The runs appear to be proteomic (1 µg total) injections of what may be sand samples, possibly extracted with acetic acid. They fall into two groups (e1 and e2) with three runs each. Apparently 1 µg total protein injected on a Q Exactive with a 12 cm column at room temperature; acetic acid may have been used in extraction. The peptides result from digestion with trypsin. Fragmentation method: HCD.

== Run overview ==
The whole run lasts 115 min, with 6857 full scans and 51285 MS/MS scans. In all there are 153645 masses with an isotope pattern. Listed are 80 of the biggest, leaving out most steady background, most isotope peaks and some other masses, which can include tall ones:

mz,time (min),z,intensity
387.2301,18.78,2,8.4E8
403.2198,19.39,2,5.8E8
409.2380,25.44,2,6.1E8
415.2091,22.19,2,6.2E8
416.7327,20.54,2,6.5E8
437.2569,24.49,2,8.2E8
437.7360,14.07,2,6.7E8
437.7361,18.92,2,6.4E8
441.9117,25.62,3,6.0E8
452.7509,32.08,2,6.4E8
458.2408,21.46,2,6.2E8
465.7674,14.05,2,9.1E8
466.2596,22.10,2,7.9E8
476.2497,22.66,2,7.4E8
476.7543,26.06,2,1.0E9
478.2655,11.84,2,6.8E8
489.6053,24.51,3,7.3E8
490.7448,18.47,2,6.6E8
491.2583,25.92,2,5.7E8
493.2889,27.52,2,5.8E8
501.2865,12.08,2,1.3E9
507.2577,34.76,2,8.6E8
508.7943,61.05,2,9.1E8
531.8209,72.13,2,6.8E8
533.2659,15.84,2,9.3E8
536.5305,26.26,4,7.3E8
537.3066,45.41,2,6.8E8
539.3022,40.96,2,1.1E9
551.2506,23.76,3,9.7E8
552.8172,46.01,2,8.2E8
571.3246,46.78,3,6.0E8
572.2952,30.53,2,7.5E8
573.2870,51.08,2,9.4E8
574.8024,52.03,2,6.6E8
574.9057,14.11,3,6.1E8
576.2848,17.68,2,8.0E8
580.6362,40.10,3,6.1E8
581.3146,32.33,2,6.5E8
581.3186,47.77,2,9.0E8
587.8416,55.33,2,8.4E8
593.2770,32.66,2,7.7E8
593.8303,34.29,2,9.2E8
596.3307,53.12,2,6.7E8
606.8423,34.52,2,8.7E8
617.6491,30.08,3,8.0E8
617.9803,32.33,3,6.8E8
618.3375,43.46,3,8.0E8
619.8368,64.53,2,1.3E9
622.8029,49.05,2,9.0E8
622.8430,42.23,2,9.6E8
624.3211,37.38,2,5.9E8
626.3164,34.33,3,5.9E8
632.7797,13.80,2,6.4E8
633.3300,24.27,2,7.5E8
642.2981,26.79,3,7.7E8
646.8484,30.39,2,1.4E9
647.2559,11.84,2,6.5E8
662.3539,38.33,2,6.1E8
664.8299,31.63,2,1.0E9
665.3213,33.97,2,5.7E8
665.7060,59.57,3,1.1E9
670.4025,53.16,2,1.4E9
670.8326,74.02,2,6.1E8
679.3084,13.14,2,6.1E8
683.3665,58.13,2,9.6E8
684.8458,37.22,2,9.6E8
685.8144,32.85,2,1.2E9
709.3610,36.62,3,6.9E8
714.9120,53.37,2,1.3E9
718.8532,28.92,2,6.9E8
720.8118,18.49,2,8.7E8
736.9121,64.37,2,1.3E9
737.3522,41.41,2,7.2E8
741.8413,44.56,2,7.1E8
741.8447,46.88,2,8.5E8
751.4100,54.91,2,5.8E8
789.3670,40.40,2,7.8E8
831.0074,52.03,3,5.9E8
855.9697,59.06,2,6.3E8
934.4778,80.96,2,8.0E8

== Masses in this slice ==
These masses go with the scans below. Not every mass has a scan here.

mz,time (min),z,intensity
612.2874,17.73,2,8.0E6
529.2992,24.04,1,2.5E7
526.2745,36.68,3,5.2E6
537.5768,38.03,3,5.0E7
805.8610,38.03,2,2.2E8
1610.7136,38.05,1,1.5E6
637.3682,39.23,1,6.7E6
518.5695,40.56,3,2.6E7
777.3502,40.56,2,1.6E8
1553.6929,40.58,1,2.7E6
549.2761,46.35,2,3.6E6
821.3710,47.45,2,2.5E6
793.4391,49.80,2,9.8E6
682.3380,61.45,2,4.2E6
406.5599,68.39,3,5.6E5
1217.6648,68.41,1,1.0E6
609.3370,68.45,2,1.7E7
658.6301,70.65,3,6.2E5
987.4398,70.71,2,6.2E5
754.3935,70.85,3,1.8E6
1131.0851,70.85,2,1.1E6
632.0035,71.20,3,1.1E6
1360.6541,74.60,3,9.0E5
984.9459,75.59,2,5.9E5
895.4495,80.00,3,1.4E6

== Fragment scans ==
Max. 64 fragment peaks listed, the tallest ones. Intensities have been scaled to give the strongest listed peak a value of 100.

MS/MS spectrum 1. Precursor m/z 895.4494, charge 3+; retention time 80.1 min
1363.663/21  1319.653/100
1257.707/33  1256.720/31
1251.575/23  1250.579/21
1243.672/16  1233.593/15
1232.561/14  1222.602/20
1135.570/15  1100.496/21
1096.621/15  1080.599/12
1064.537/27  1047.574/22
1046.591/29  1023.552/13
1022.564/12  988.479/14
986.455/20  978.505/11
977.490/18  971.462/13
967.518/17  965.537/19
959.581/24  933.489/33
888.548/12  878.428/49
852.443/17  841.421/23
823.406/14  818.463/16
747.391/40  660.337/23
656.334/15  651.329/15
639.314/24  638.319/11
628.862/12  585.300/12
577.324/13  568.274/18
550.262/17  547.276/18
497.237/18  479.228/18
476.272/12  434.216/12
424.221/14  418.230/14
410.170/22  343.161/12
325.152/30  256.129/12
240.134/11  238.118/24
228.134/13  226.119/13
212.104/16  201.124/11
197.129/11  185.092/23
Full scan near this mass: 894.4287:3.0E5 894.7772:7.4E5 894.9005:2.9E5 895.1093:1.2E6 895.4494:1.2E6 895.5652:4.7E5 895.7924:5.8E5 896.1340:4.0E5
Potential peptides:
1) QGNLTAAGQFFDIPSASVMSLEEAAK selected as M+2 0.99
Interpreted peaks: 185.092 int PS, 201.124 y2-NH3, 228.134 int NL, 238.118 int PSA-H2O, 256.129 int PSA, 343.161 int PSAS, 410.170 int FFD, 418.230 y4, 497.237 b5-NH3, 547.276 y5, 568.274 b6-NH3, 585.300 b6, 638.319 b7-H2O, 639.314 b7-NH3, 651.329 y13-H2O^2, 656.334 b7, 660.337 y13^2, 747.391 y7, 823.406 b9-H2O, 841.421 b9, 878.428 y8, 971.462 b10-NH3, 977.490 y9, 988.479 b10, 1064.537 y10, 1135.570 b11, 1222.602 y12, 1232.561 b12-H2O, 1250.579 b12, 1251.575 b12 13C, 1319.653 y13, 1363.663 b13

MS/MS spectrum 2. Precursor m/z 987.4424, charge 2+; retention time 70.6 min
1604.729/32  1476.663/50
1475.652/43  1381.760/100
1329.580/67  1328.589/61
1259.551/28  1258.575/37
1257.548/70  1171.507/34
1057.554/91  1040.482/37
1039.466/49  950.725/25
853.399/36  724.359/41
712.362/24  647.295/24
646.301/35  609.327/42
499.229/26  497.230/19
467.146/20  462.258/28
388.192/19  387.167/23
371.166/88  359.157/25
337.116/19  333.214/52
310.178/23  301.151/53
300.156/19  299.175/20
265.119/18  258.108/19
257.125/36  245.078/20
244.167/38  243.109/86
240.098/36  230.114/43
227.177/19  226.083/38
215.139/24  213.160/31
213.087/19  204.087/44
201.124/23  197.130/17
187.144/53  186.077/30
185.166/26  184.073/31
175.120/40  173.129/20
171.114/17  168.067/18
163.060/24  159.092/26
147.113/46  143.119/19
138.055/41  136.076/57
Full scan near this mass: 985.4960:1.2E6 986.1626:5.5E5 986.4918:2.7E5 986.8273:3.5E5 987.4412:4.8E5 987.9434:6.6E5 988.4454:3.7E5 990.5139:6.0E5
Potential peptides:
1) NQQQFASMWEDFESVK 0.99
Interpreted peaks: 147.113 y1, 159.092 immonium W, 226.083 b2-NH3, 243.109 b2, 333.214 y3, 371.166 b3, 462.258 y4, 499.229 b4, 609.327 y5, 646.301 b5, 724.359 y6, 853.399 y7, 1039.466 y8, 1257.548 y10, 1328.589 y11, 1475.652 y12, 1476.663 y12 13C

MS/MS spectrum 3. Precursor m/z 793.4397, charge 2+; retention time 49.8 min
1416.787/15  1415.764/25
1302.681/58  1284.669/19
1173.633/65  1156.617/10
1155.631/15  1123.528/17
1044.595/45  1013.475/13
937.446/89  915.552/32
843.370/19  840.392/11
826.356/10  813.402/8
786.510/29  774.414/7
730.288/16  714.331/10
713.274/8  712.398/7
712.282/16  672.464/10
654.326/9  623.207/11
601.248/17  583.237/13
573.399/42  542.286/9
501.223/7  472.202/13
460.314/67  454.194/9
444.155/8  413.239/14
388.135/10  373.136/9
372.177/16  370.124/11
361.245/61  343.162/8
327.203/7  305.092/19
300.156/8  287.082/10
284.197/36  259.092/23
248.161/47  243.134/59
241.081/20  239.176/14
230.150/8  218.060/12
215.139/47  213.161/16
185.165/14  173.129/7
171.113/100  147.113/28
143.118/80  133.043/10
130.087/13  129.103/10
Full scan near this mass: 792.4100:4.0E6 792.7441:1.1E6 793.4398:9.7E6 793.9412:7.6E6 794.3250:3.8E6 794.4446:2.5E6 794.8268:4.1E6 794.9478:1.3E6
Potential peptides:
1) AVIEEEENVIVLTK 0.99
Interpreted peaks: 129.103 y1-H2O, 130.087 y1-NH3, 143.118 a2, 147.113 y1, 171.113 b2, 185.165 int VI-CO, 213.161 int VI, 215.139 int LT, 230.150 y2-H2O, 241.081 int EE-H2O, 243.134 int IE, 248.161 y2, 259.092 int EE, 284.197 b3, 327.203 int NVI, 343.162 int ENV, 361.245 y3, 370.124 int EEE-H2O, 372.177 int IEE, 373.136 int EEN, 388.135 int EEE, 413.239 b4, 460.314 y4, 472.202 int EENV, 501.223 int IEEE, 542.286 b5, 573.399 y5, 672.464 y6, 786.510 y7, 915.552 y8, 1013.475 b9, 1044.595 y9, 1155.631 y10-H2O, 1156.617 y10-NH3, 1173.633 y10, 1284.669 y11-H2O, 1302.681 y11, 1415.764 y12

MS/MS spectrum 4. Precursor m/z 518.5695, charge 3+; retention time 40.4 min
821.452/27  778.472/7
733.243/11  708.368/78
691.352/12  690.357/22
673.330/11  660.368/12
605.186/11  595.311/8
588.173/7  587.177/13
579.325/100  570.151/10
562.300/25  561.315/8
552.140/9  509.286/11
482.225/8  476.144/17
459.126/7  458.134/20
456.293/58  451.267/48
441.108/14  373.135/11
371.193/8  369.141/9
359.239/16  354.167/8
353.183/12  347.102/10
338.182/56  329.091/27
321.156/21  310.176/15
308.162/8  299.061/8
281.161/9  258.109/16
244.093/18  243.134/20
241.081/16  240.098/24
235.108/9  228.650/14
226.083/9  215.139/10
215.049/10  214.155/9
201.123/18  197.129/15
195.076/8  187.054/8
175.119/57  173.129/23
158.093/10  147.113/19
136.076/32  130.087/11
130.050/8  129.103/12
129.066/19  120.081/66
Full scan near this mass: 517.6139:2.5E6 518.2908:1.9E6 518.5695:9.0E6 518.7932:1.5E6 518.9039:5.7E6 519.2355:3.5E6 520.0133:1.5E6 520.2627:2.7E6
Potential peptides:
1) ECNEEQLEQIYR 0.99
Interpreted peaks: 136.076 immonium Y, 158.093 y1-NH3, 175.119 y1, 215.049 b2-H2O, 215.139 int LE-CO, 226.083 int NE-H2O, 240.098 int EQ-H2O, 243.134 int LE, 244.093 int NE, 258.109 int EQ, 321.156 y2-NH3, 329.091 b3-H2O, 338.182 y2, 347.102 b3, 353.183 int EQL-H2O, 371.193 int EQL, 373.135 int NEE, 451.267 y3, 458.134 b4-H2O, 476.144 b4, 561.315 y4-H2O, 562.300 y4-NH3, 579.325 y4, 587.177 b5-H2O, 605.186 b5, 690.357 y5-H2O, 708.368 y5, 733.243 b6, 821.452 y6

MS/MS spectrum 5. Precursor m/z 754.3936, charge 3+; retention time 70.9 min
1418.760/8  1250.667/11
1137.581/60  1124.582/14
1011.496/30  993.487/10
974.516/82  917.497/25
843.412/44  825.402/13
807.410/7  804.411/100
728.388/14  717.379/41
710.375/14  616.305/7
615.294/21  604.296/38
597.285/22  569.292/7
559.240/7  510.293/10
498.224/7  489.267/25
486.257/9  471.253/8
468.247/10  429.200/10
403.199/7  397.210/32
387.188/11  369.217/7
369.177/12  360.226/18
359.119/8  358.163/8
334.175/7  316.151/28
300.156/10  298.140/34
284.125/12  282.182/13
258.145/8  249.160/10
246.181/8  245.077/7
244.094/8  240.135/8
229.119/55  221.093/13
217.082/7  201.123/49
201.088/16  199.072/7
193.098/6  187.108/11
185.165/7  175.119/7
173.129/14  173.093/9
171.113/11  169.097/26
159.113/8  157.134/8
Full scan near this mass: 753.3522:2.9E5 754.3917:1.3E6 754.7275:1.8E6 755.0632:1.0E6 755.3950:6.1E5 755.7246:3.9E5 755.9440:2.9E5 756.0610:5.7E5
Potential peptides:
1) VESVAELDPAIYGLSLDENVK 0.99
Interpreted peaks: 159.113 int SV-CO, 169.097 int PA, 171.113 int VA, 173.093 int AE-CO, 187.108 int SV, 193.098 int YG-CO, 199.072 int ES-H2O, 201.088 int AE, 201.123 a2, 217.082 int ES, 221.093 int YG, 229.119 b2, 240.135 int SVA-H2O, 244.094 int EN, 245.077 int DE, 246.181 y2, 258.145 int SVA, 282.182 int PAI, 284.125 int DPA, 298.140 b3-H2O, 300.156 int VAE, 316.151 b3, 334.175 int IYG, 358.163 int ELD, 359.119 int DEN, 360.226 y3, 387.188 int ESVA, 397.210 b4-H2O, 429.200 int AELD, 468.247 b5-H2O, 471.253 y4-H2O, 486.257 b5, 489.267 y4, 569.292 y10^2, 597.285 b6-H2O, 604.296 y5, 615.294 b6, 710.375 b7-H2O, 717.379 y6, 728.388 b7, 804.411 y7, 825.402 b8-H2O, 843.412 b8, 917.497 y8, 974.516 y9, 993.487 b10-H2O, 1011.496 b10, 1124.582 b11, 1137.581 y10, 1250.667 y11, 1418.760 y13

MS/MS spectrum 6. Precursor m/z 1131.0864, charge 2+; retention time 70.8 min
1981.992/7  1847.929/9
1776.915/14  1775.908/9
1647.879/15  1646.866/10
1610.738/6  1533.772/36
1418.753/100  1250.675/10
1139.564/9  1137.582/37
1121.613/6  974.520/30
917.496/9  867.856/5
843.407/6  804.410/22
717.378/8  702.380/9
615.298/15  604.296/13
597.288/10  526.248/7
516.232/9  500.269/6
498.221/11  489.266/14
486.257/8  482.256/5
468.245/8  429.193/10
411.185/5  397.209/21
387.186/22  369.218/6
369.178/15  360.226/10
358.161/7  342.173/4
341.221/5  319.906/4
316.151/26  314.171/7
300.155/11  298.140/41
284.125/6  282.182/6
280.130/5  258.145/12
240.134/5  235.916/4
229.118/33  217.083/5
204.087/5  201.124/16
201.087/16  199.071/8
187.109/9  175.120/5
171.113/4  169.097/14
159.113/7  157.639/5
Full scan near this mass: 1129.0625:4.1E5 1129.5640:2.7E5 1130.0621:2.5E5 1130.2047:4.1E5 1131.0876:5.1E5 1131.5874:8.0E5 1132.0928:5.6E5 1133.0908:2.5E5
The same neutral mass as scan 5, at another charge and at about the same time. Recurring here: that scan's y5, y6, y7, y8, y9, y10, y11 and y13.
Potential peptides:
1) VESVAELDPAIYGLSLDENVK 0.98
Interpreted peaks: 159.113 int SV-CO, 169.097 int PA, 171.113 int VA, 187.109 int SV, 199.071 int ES-H2O, 201.087 int AE, 201.124 a2, 217.083 int ES, 229.118 b2, 240.134 int SVA-H2O, 258.145 int SVA, 282.182 int PAI, 284.125 int DPA, 298.140 b3-H2O, 300.155 int VAE, 314.171 int AEL, 316.151 b3, 358.161 int ELD, 360.226 y3, 387.186 int ESVA, 397.209 b4-H2O, 468.245 b5-H2O, 486.257 b5, 489.266 y4, 597.288 b6-H2O, 604.296 y5, 615.298 b6, 717.378 y6, 804.410 y7, 843.407 b8, 917.496 y8, 974.520 y9, 1137.582 y10, 1250.675 y11, 1418.753 y13, 1533.772 y14, 1646.866 y15, 1647.879 y15 13C, 1775.908 y16, 1776.915 y16 13C

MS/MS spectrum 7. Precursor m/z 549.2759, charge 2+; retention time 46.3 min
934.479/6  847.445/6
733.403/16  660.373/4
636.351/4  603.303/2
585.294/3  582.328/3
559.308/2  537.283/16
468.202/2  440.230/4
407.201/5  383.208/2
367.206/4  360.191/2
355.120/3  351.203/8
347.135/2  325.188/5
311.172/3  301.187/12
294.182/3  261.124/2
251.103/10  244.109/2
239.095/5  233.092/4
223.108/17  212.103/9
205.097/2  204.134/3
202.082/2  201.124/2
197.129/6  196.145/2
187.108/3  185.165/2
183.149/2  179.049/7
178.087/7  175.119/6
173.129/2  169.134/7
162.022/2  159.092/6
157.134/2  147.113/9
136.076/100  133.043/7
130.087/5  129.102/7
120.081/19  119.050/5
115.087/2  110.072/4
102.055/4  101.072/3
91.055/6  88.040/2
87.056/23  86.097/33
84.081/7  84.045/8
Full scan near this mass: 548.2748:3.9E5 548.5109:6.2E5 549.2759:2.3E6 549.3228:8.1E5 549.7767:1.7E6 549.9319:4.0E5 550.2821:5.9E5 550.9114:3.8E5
Potential peptides:
1) YSNPVWGFK 0.99
Interpreted peaks: 84.081 immonium K-NH3, 87.056 immonium N, 120.081 immonium F, 129.102 y1-H2O, 130.087 y1-NH3, 136.076 immonium Y, 147.113 y1, 159.092 immonium W, 169.134 int PV-CO, 197.129 int PV, 202.082 int SN, 205.097 int GF, 212.103 int NP, 223.108 a2, 233.092 b2-H2O, 244.109 int WG, 251.103 b2, 294.182 y2, 311.172 int NPV, 347.135 b3-H2O, 351.203 y3, 367.206 y6^2, 383.208 int PVW, 440.230 int PVWG, 537.283 y4, 636.351 y5, 733.403 y6, 847.445 y7, 934.479 y8

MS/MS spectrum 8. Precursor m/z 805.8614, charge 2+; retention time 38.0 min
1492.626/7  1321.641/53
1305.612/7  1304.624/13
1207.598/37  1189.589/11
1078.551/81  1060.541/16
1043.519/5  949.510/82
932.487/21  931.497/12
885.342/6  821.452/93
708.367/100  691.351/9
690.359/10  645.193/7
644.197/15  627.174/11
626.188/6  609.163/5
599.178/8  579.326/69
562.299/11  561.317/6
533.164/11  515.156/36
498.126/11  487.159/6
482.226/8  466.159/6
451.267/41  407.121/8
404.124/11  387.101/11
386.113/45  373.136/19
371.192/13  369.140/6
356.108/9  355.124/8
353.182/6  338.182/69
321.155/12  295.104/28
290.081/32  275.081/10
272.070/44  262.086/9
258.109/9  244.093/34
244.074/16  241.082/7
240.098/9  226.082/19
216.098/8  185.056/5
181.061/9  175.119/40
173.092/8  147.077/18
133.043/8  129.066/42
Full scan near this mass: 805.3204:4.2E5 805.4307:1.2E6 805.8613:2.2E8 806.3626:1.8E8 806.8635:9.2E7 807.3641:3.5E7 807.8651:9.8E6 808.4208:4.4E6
Compared with scan 4, the neutral mass is about 57.02 Da heavier. Recurring here: scan 4's y1, y2, y3, y4, y5 and y6. Shifted by that mass: that scan's b3 to 404.124, b4 to 533.164.
Potential peptides:
1) EC[Carbamidomethyl]NEEQLEQIYR 0.99
Interpreted peaks: 133.043 immonium C(cam), 175.119 y1, 216.098 int NE-CO, 226.082 int NE-H2O, 240.098 int EQ-H2O, 244.093 int NE, 258.109 int EQ, 262.086 a2, 272.070 b2-H2O, 275.081 int C[Carbamidomethyl]N, 290.081 b2, 321.155 y2-NH3, 338.182 y2, 353.182 int EQL-H2O, 355.124 int NEE-H2O, 371.192 int EQL, 373.136 int NEE, 386.113 b3-H2O, 387.101 b3-NH3, 404.124 b3, 451.267 y3, 515.156 b4-H2O, 533.164 b4, 561.317 y4-H2O, 562.299 y4-NH3, 579.326 y4, 644.197 b5-H2O, 690.359 y5-H2O, 708.367 y5, 821.452 y6, 885.342 b7-H2O, 931.497 y7-H2O, 932.487 y7-NH3, 949.510 y7, 1060.541 y8-H2O, 1078.551 y8, 1189.589 y9-H2O, 1207.598 y9, 1321.641 y10

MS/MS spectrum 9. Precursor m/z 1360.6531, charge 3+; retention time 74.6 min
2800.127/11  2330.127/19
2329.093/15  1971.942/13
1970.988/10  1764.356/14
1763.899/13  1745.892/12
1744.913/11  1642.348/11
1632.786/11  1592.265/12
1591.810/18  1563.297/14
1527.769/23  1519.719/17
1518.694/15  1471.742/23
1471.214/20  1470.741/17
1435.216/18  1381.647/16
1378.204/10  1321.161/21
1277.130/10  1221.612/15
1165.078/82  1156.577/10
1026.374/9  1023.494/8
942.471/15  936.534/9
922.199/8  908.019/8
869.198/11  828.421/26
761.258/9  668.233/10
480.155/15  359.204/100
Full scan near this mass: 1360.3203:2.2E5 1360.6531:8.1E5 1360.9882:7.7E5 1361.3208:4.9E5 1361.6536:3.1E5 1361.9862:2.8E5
Potential peptides:
1) STC[Carbamidomethyl]GFDETGALADIAQ[Deamidated]IPEGSTILLHAC[Carbamidomethyl]AHNPTGVDPSR 0.40
2) STC[Carbamidomethyl]GFDETGALADIAQIPEGSTILLHAC[Carbamidomethyl]AHNPTGVDPSR selected as M+1 0.10
3) anything else 0.50
Interpreted peaks for the leading candidate: 359.204 y3, 480.155 int C[Carbamidomethyl]GFD, 668.233 b6, 828.421 y8, 942.471 y9, 1023.494 y19^2, 1026.374 b10, 1156.577 y22-NH3^2, 1165.078 y22^2, 1221.612 y23^2, 1277.130 y24-H2O^2, 1378.204 y26^2, 1381.647 y13, 1471.214 y28^2, 1518.694 y14, 1527.769 y29^2, 1563.297 y30^2, 1591.810 y31^2, 1642.348 y32^2, 1764.356 y34^2, 2329.093 y22

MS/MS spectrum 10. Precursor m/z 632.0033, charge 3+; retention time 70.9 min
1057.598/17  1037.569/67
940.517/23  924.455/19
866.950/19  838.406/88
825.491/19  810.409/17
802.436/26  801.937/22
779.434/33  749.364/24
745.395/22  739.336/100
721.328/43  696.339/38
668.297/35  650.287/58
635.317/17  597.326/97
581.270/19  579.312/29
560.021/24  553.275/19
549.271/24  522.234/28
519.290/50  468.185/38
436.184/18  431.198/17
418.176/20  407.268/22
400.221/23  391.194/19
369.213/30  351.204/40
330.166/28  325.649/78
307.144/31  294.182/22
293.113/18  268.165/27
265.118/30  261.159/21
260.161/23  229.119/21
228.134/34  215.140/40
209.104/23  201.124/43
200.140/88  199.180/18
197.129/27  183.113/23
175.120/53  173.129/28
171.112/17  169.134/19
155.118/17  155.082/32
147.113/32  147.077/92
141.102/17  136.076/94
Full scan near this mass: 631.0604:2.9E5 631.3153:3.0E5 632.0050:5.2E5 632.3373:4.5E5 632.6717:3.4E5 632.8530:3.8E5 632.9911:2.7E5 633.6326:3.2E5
Potential peptides:
1) HADGSISAVPGLTLDISLQ 0.99
Interpreted peaks: 147.077 y1, 209.104 b2, 260.161 y2, 268.165 int AVP, 325.649 b7-H2O^2, 330.166 y3-NH3, 369.213 int PGLT, 468.185 b5, 553.275 a6, 581.270 b6, 597.326 int PGLTLD, 650.287 b7-H2O, 668.297 b7, 721.328 b8-H2O, 739.336 b8, 810.409 a9, 838.406 b9
Apparently also in the isolation window: NIPDAFVTIFK (2+), giving 147.113 y1, 228.134 b2, 294.182 y2, 407.268 y3, 825.491 y7, 940.517 y8, 1037.569 y9

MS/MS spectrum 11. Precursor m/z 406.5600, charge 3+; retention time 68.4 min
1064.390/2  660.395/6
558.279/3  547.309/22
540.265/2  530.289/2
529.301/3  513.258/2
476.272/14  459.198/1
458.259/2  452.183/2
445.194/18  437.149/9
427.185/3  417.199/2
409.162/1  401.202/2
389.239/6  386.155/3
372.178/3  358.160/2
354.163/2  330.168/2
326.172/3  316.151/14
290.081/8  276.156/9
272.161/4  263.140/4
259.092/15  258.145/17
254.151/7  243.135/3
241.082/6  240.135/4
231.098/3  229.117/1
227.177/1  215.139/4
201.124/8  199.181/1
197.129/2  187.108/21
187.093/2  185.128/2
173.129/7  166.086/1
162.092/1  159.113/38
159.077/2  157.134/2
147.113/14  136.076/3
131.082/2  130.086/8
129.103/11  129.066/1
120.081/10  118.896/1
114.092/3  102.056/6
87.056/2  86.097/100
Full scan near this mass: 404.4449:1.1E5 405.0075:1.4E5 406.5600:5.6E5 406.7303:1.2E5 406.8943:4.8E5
Potential peptides:
1) SVEEILASLEK 0.99
Interpreted peaks: 86.097 immonium L/I, 102.056 immonium E, 129.103 y1-H2O, 130.086 y1-NH3, 131.082 int AS-CO, 147.113 y1, 157.134 int LA-CO, 159.077 int AS, 159.113 a2, 173.129 int SL-CO, 185.128 int LA, 187.108 b2, 199.181 int IL-CO, 201.124 int SL, 215.139 int EI-CO, 227.177 int IL, 229.117 int VE, 231.098 int EE-CO, 241.082 int EE-H2O, 243.135 int EI, 254.151 int LAS-H2O, 258.145 y2-H2O, 259.092 int EE, 272.161 int LAS, 276.156 y2, 316.151 b3, 330.168 int SLE, 358.160 int VEE, 372.178 int EEI, 389.239 y3, 401.202 int ASLE, 417.199 a4, 427.185 b4-H2O, 445.194 b4, 458.259 y4-H2O, 476.272 y4, 529.301 y5-H2O, 540.265 b5-H2O, 547.309 y5, 558.279 b5, 660.395 y6

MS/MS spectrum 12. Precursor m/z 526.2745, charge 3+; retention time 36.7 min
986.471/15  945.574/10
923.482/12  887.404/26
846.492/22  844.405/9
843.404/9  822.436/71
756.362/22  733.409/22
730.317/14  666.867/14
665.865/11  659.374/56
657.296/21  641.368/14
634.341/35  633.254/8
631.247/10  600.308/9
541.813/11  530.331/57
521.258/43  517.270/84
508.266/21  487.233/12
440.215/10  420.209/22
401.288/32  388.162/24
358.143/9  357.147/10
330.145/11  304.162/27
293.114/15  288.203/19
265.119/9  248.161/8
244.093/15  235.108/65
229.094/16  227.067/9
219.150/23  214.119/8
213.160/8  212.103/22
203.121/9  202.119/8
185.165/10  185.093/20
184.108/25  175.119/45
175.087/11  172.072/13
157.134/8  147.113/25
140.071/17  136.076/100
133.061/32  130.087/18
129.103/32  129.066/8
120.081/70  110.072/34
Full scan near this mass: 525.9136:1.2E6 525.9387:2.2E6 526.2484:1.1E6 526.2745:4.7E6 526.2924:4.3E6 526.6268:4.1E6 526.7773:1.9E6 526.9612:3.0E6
Potential peptides: no confident match

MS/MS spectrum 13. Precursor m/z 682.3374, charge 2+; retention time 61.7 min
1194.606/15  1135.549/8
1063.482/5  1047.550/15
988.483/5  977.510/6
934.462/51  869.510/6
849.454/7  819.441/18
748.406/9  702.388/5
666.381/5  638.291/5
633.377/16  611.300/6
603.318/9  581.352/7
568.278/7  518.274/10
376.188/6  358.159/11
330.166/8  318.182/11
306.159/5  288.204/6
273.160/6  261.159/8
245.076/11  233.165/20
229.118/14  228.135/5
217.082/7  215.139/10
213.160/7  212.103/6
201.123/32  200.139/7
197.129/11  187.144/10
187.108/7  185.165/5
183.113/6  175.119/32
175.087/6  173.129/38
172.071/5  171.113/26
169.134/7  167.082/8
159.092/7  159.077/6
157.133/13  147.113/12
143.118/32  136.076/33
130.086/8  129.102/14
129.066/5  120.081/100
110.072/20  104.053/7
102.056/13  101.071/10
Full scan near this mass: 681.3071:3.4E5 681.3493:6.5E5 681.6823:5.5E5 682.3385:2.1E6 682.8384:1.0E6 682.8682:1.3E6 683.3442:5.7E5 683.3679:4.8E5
Potential peptides:
1) VEFDYEHGLVR 0.45
2) anything else 0.55
Interpreted peaks: 102.056 immonium E, 110.072 immonium H, 120.081 immonium F, 136.076 immonium Y, 175.119 y1, 201.123 a2, 229.118 b2, 376.188 b3, 568.278 y9^2, 581.352 y5, 988.483 y8, 1135.549 y9

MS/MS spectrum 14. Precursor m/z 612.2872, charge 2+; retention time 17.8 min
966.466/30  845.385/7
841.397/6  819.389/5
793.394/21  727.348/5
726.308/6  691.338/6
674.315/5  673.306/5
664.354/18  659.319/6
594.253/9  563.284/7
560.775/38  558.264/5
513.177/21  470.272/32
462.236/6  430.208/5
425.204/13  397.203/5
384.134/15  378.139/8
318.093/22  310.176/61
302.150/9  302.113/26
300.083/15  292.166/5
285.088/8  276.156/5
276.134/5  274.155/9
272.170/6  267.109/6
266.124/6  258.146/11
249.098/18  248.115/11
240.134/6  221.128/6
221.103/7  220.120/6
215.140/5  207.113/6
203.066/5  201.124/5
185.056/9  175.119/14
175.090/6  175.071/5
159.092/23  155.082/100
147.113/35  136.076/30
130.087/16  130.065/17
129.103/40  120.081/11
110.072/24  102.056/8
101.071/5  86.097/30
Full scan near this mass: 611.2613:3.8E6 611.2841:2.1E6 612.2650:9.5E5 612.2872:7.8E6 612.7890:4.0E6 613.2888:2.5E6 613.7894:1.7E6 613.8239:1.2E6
Potential peptides:
1) DSDIEGHPTPR 0.99
Interpreted peaks: 86.097 immonium L/I, 102.056 immonium E, 110.072 immonium H, 175.071 a2, 175.119 y1, 185.056 b2-H2O, 203.066 b2, 272.170 y2, 300.083 b3-H2O, 318.093 b3, 397.203 y7^2, 470.272 y4, 664.354 y6, 793.394 y7

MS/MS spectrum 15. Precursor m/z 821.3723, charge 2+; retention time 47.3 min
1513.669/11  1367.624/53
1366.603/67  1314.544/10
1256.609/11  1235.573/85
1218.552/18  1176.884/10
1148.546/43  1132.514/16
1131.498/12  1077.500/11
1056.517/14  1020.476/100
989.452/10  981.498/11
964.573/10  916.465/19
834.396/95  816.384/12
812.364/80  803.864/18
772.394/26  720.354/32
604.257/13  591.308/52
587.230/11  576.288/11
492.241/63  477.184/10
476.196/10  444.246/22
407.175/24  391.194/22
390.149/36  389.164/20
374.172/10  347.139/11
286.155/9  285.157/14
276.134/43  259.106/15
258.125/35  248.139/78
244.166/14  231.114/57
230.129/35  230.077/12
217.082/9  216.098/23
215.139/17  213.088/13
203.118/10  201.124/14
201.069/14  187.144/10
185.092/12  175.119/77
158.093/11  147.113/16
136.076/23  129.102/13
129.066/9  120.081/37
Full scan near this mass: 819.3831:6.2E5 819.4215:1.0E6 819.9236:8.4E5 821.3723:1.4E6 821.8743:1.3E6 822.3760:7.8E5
Potential peptides:
1) QFMSQWNEVTTDR 0.99
Interpreted peaks: 120.081 immonium F, 158.093 y1-NH3, 175.119 y1, 201.124 int VT, 216.098 int SQ, 217.082 int TD, 248.139 a2, 258.125 b2-H2O, 259.106 b2-NH3, 276.134 b2, 347.139 int MSQ, 374.172 y3-NH3, 389.164 b3-H2O, 390.149 b3-NH3, 391.194 y3, 407.175 b3, 476.196 b4-H2O, 477.184 b4-NH3, 492.241 y4, 591.308 y5, 604.257 b5-H2O, 720.354 y6, 812.364 precursor-H2O^2, 816.384 y7-H2O, 834.396 y7, 1020.476 y8, 1131.498 y9-NH3, 1148.546 y9, 1218.552 y10-NH3, 1235.573 y10, 1366.603 y11, 1513.669 y12

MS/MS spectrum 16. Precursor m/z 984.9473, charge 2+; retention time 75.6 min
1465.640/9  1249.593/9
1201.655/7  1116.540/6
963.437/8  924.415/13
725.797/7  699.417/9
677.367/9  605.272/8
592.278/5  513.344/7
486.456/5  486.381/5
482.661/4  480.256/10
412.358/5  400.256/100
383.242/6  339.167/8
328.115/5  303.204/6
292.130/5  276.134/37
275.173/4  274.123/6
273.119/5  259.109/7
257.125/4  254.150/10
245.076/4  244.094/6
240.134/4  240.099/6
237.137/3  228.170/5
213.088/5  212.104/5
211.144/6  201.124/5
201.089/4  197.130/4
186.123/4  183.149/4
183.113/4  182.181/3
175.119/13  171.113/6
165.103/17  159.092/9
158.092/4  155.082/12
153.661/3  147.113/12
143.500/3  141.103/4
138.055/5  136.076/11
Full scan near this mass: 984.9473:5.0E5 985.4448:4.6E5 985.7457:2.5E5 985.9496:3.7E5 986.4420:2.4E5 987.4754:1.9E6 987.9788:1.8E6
Potential peptides:
1) FQLDGC[Carbamidomethyl]GDDFDWIPGVK 0.90
Interpreted peaks: 147.113 y1, 159.092 immonium W, 228.170 y2-H2O, 254.150 int PGV, 259.109 b2-NH3, 276.134 b2, 303.204 y3, 400.256 y4, 513.344 y5, 699.417 y6, 1465.640 y13

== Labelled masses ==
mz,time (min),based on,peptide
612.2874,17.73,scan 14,DSDIEGHPTPR
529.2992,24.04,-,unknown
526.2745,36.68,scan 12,unknown
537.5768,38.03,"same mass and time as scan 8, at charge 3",EC[Carbamidomethyl]NEEQLEQIYR
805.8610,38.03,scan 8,EC[Carbamidomethyl]NEEQLEQIYR
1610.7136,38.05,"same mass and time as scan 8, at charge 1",EC[Carbamidomethyl]NEEQLEQIYR
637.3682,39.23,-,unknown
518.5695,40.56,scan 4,ECNEEQLEQIYR
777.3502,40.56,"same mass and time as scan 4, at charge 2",ECNEEQLEQIYR
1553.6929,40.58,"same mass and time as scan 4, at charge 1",ECNEEQLEQIYR
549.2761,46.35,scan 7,YSNPVWGFK
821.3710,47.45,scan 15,QFMSQWNEVTTDR
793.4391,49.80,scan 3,AVIEEEENVIVLTK
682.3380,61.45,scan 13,VEFDYEHGLVR (only a guess)
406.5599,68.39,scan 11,SVEEILASLEK
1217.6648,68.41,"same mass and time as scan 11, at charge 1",SVEEILASLEK
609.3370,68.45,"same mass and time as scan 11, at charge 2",SVEEILASLEK
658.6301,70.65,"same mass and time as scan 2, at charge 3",NQQQFASMWEDFESVK
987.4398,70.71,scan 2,NQQQFASMWEDFESVK
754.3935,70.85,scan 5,VESVAELDPAIYGLSLDENVK
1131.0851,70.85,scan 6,VESVAELDPAIYGLSLDENVK
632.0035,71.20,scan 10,HADGSISAVPGLTLDISLQ
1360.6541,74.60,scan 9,STC[Carbamidomethyl]GFDETGALADIAQ[Deamidated]IPEGSTILLHAC[Carbamidomethyl]AHNPTGVDPSR (only a guess)
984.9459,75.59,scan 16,FQLDGC[Carbamidomethyl]GDDFDWIPGVK
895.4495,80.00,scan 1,QGNLTAAGQFFDIPSASVMSLEEAAK selected as M+2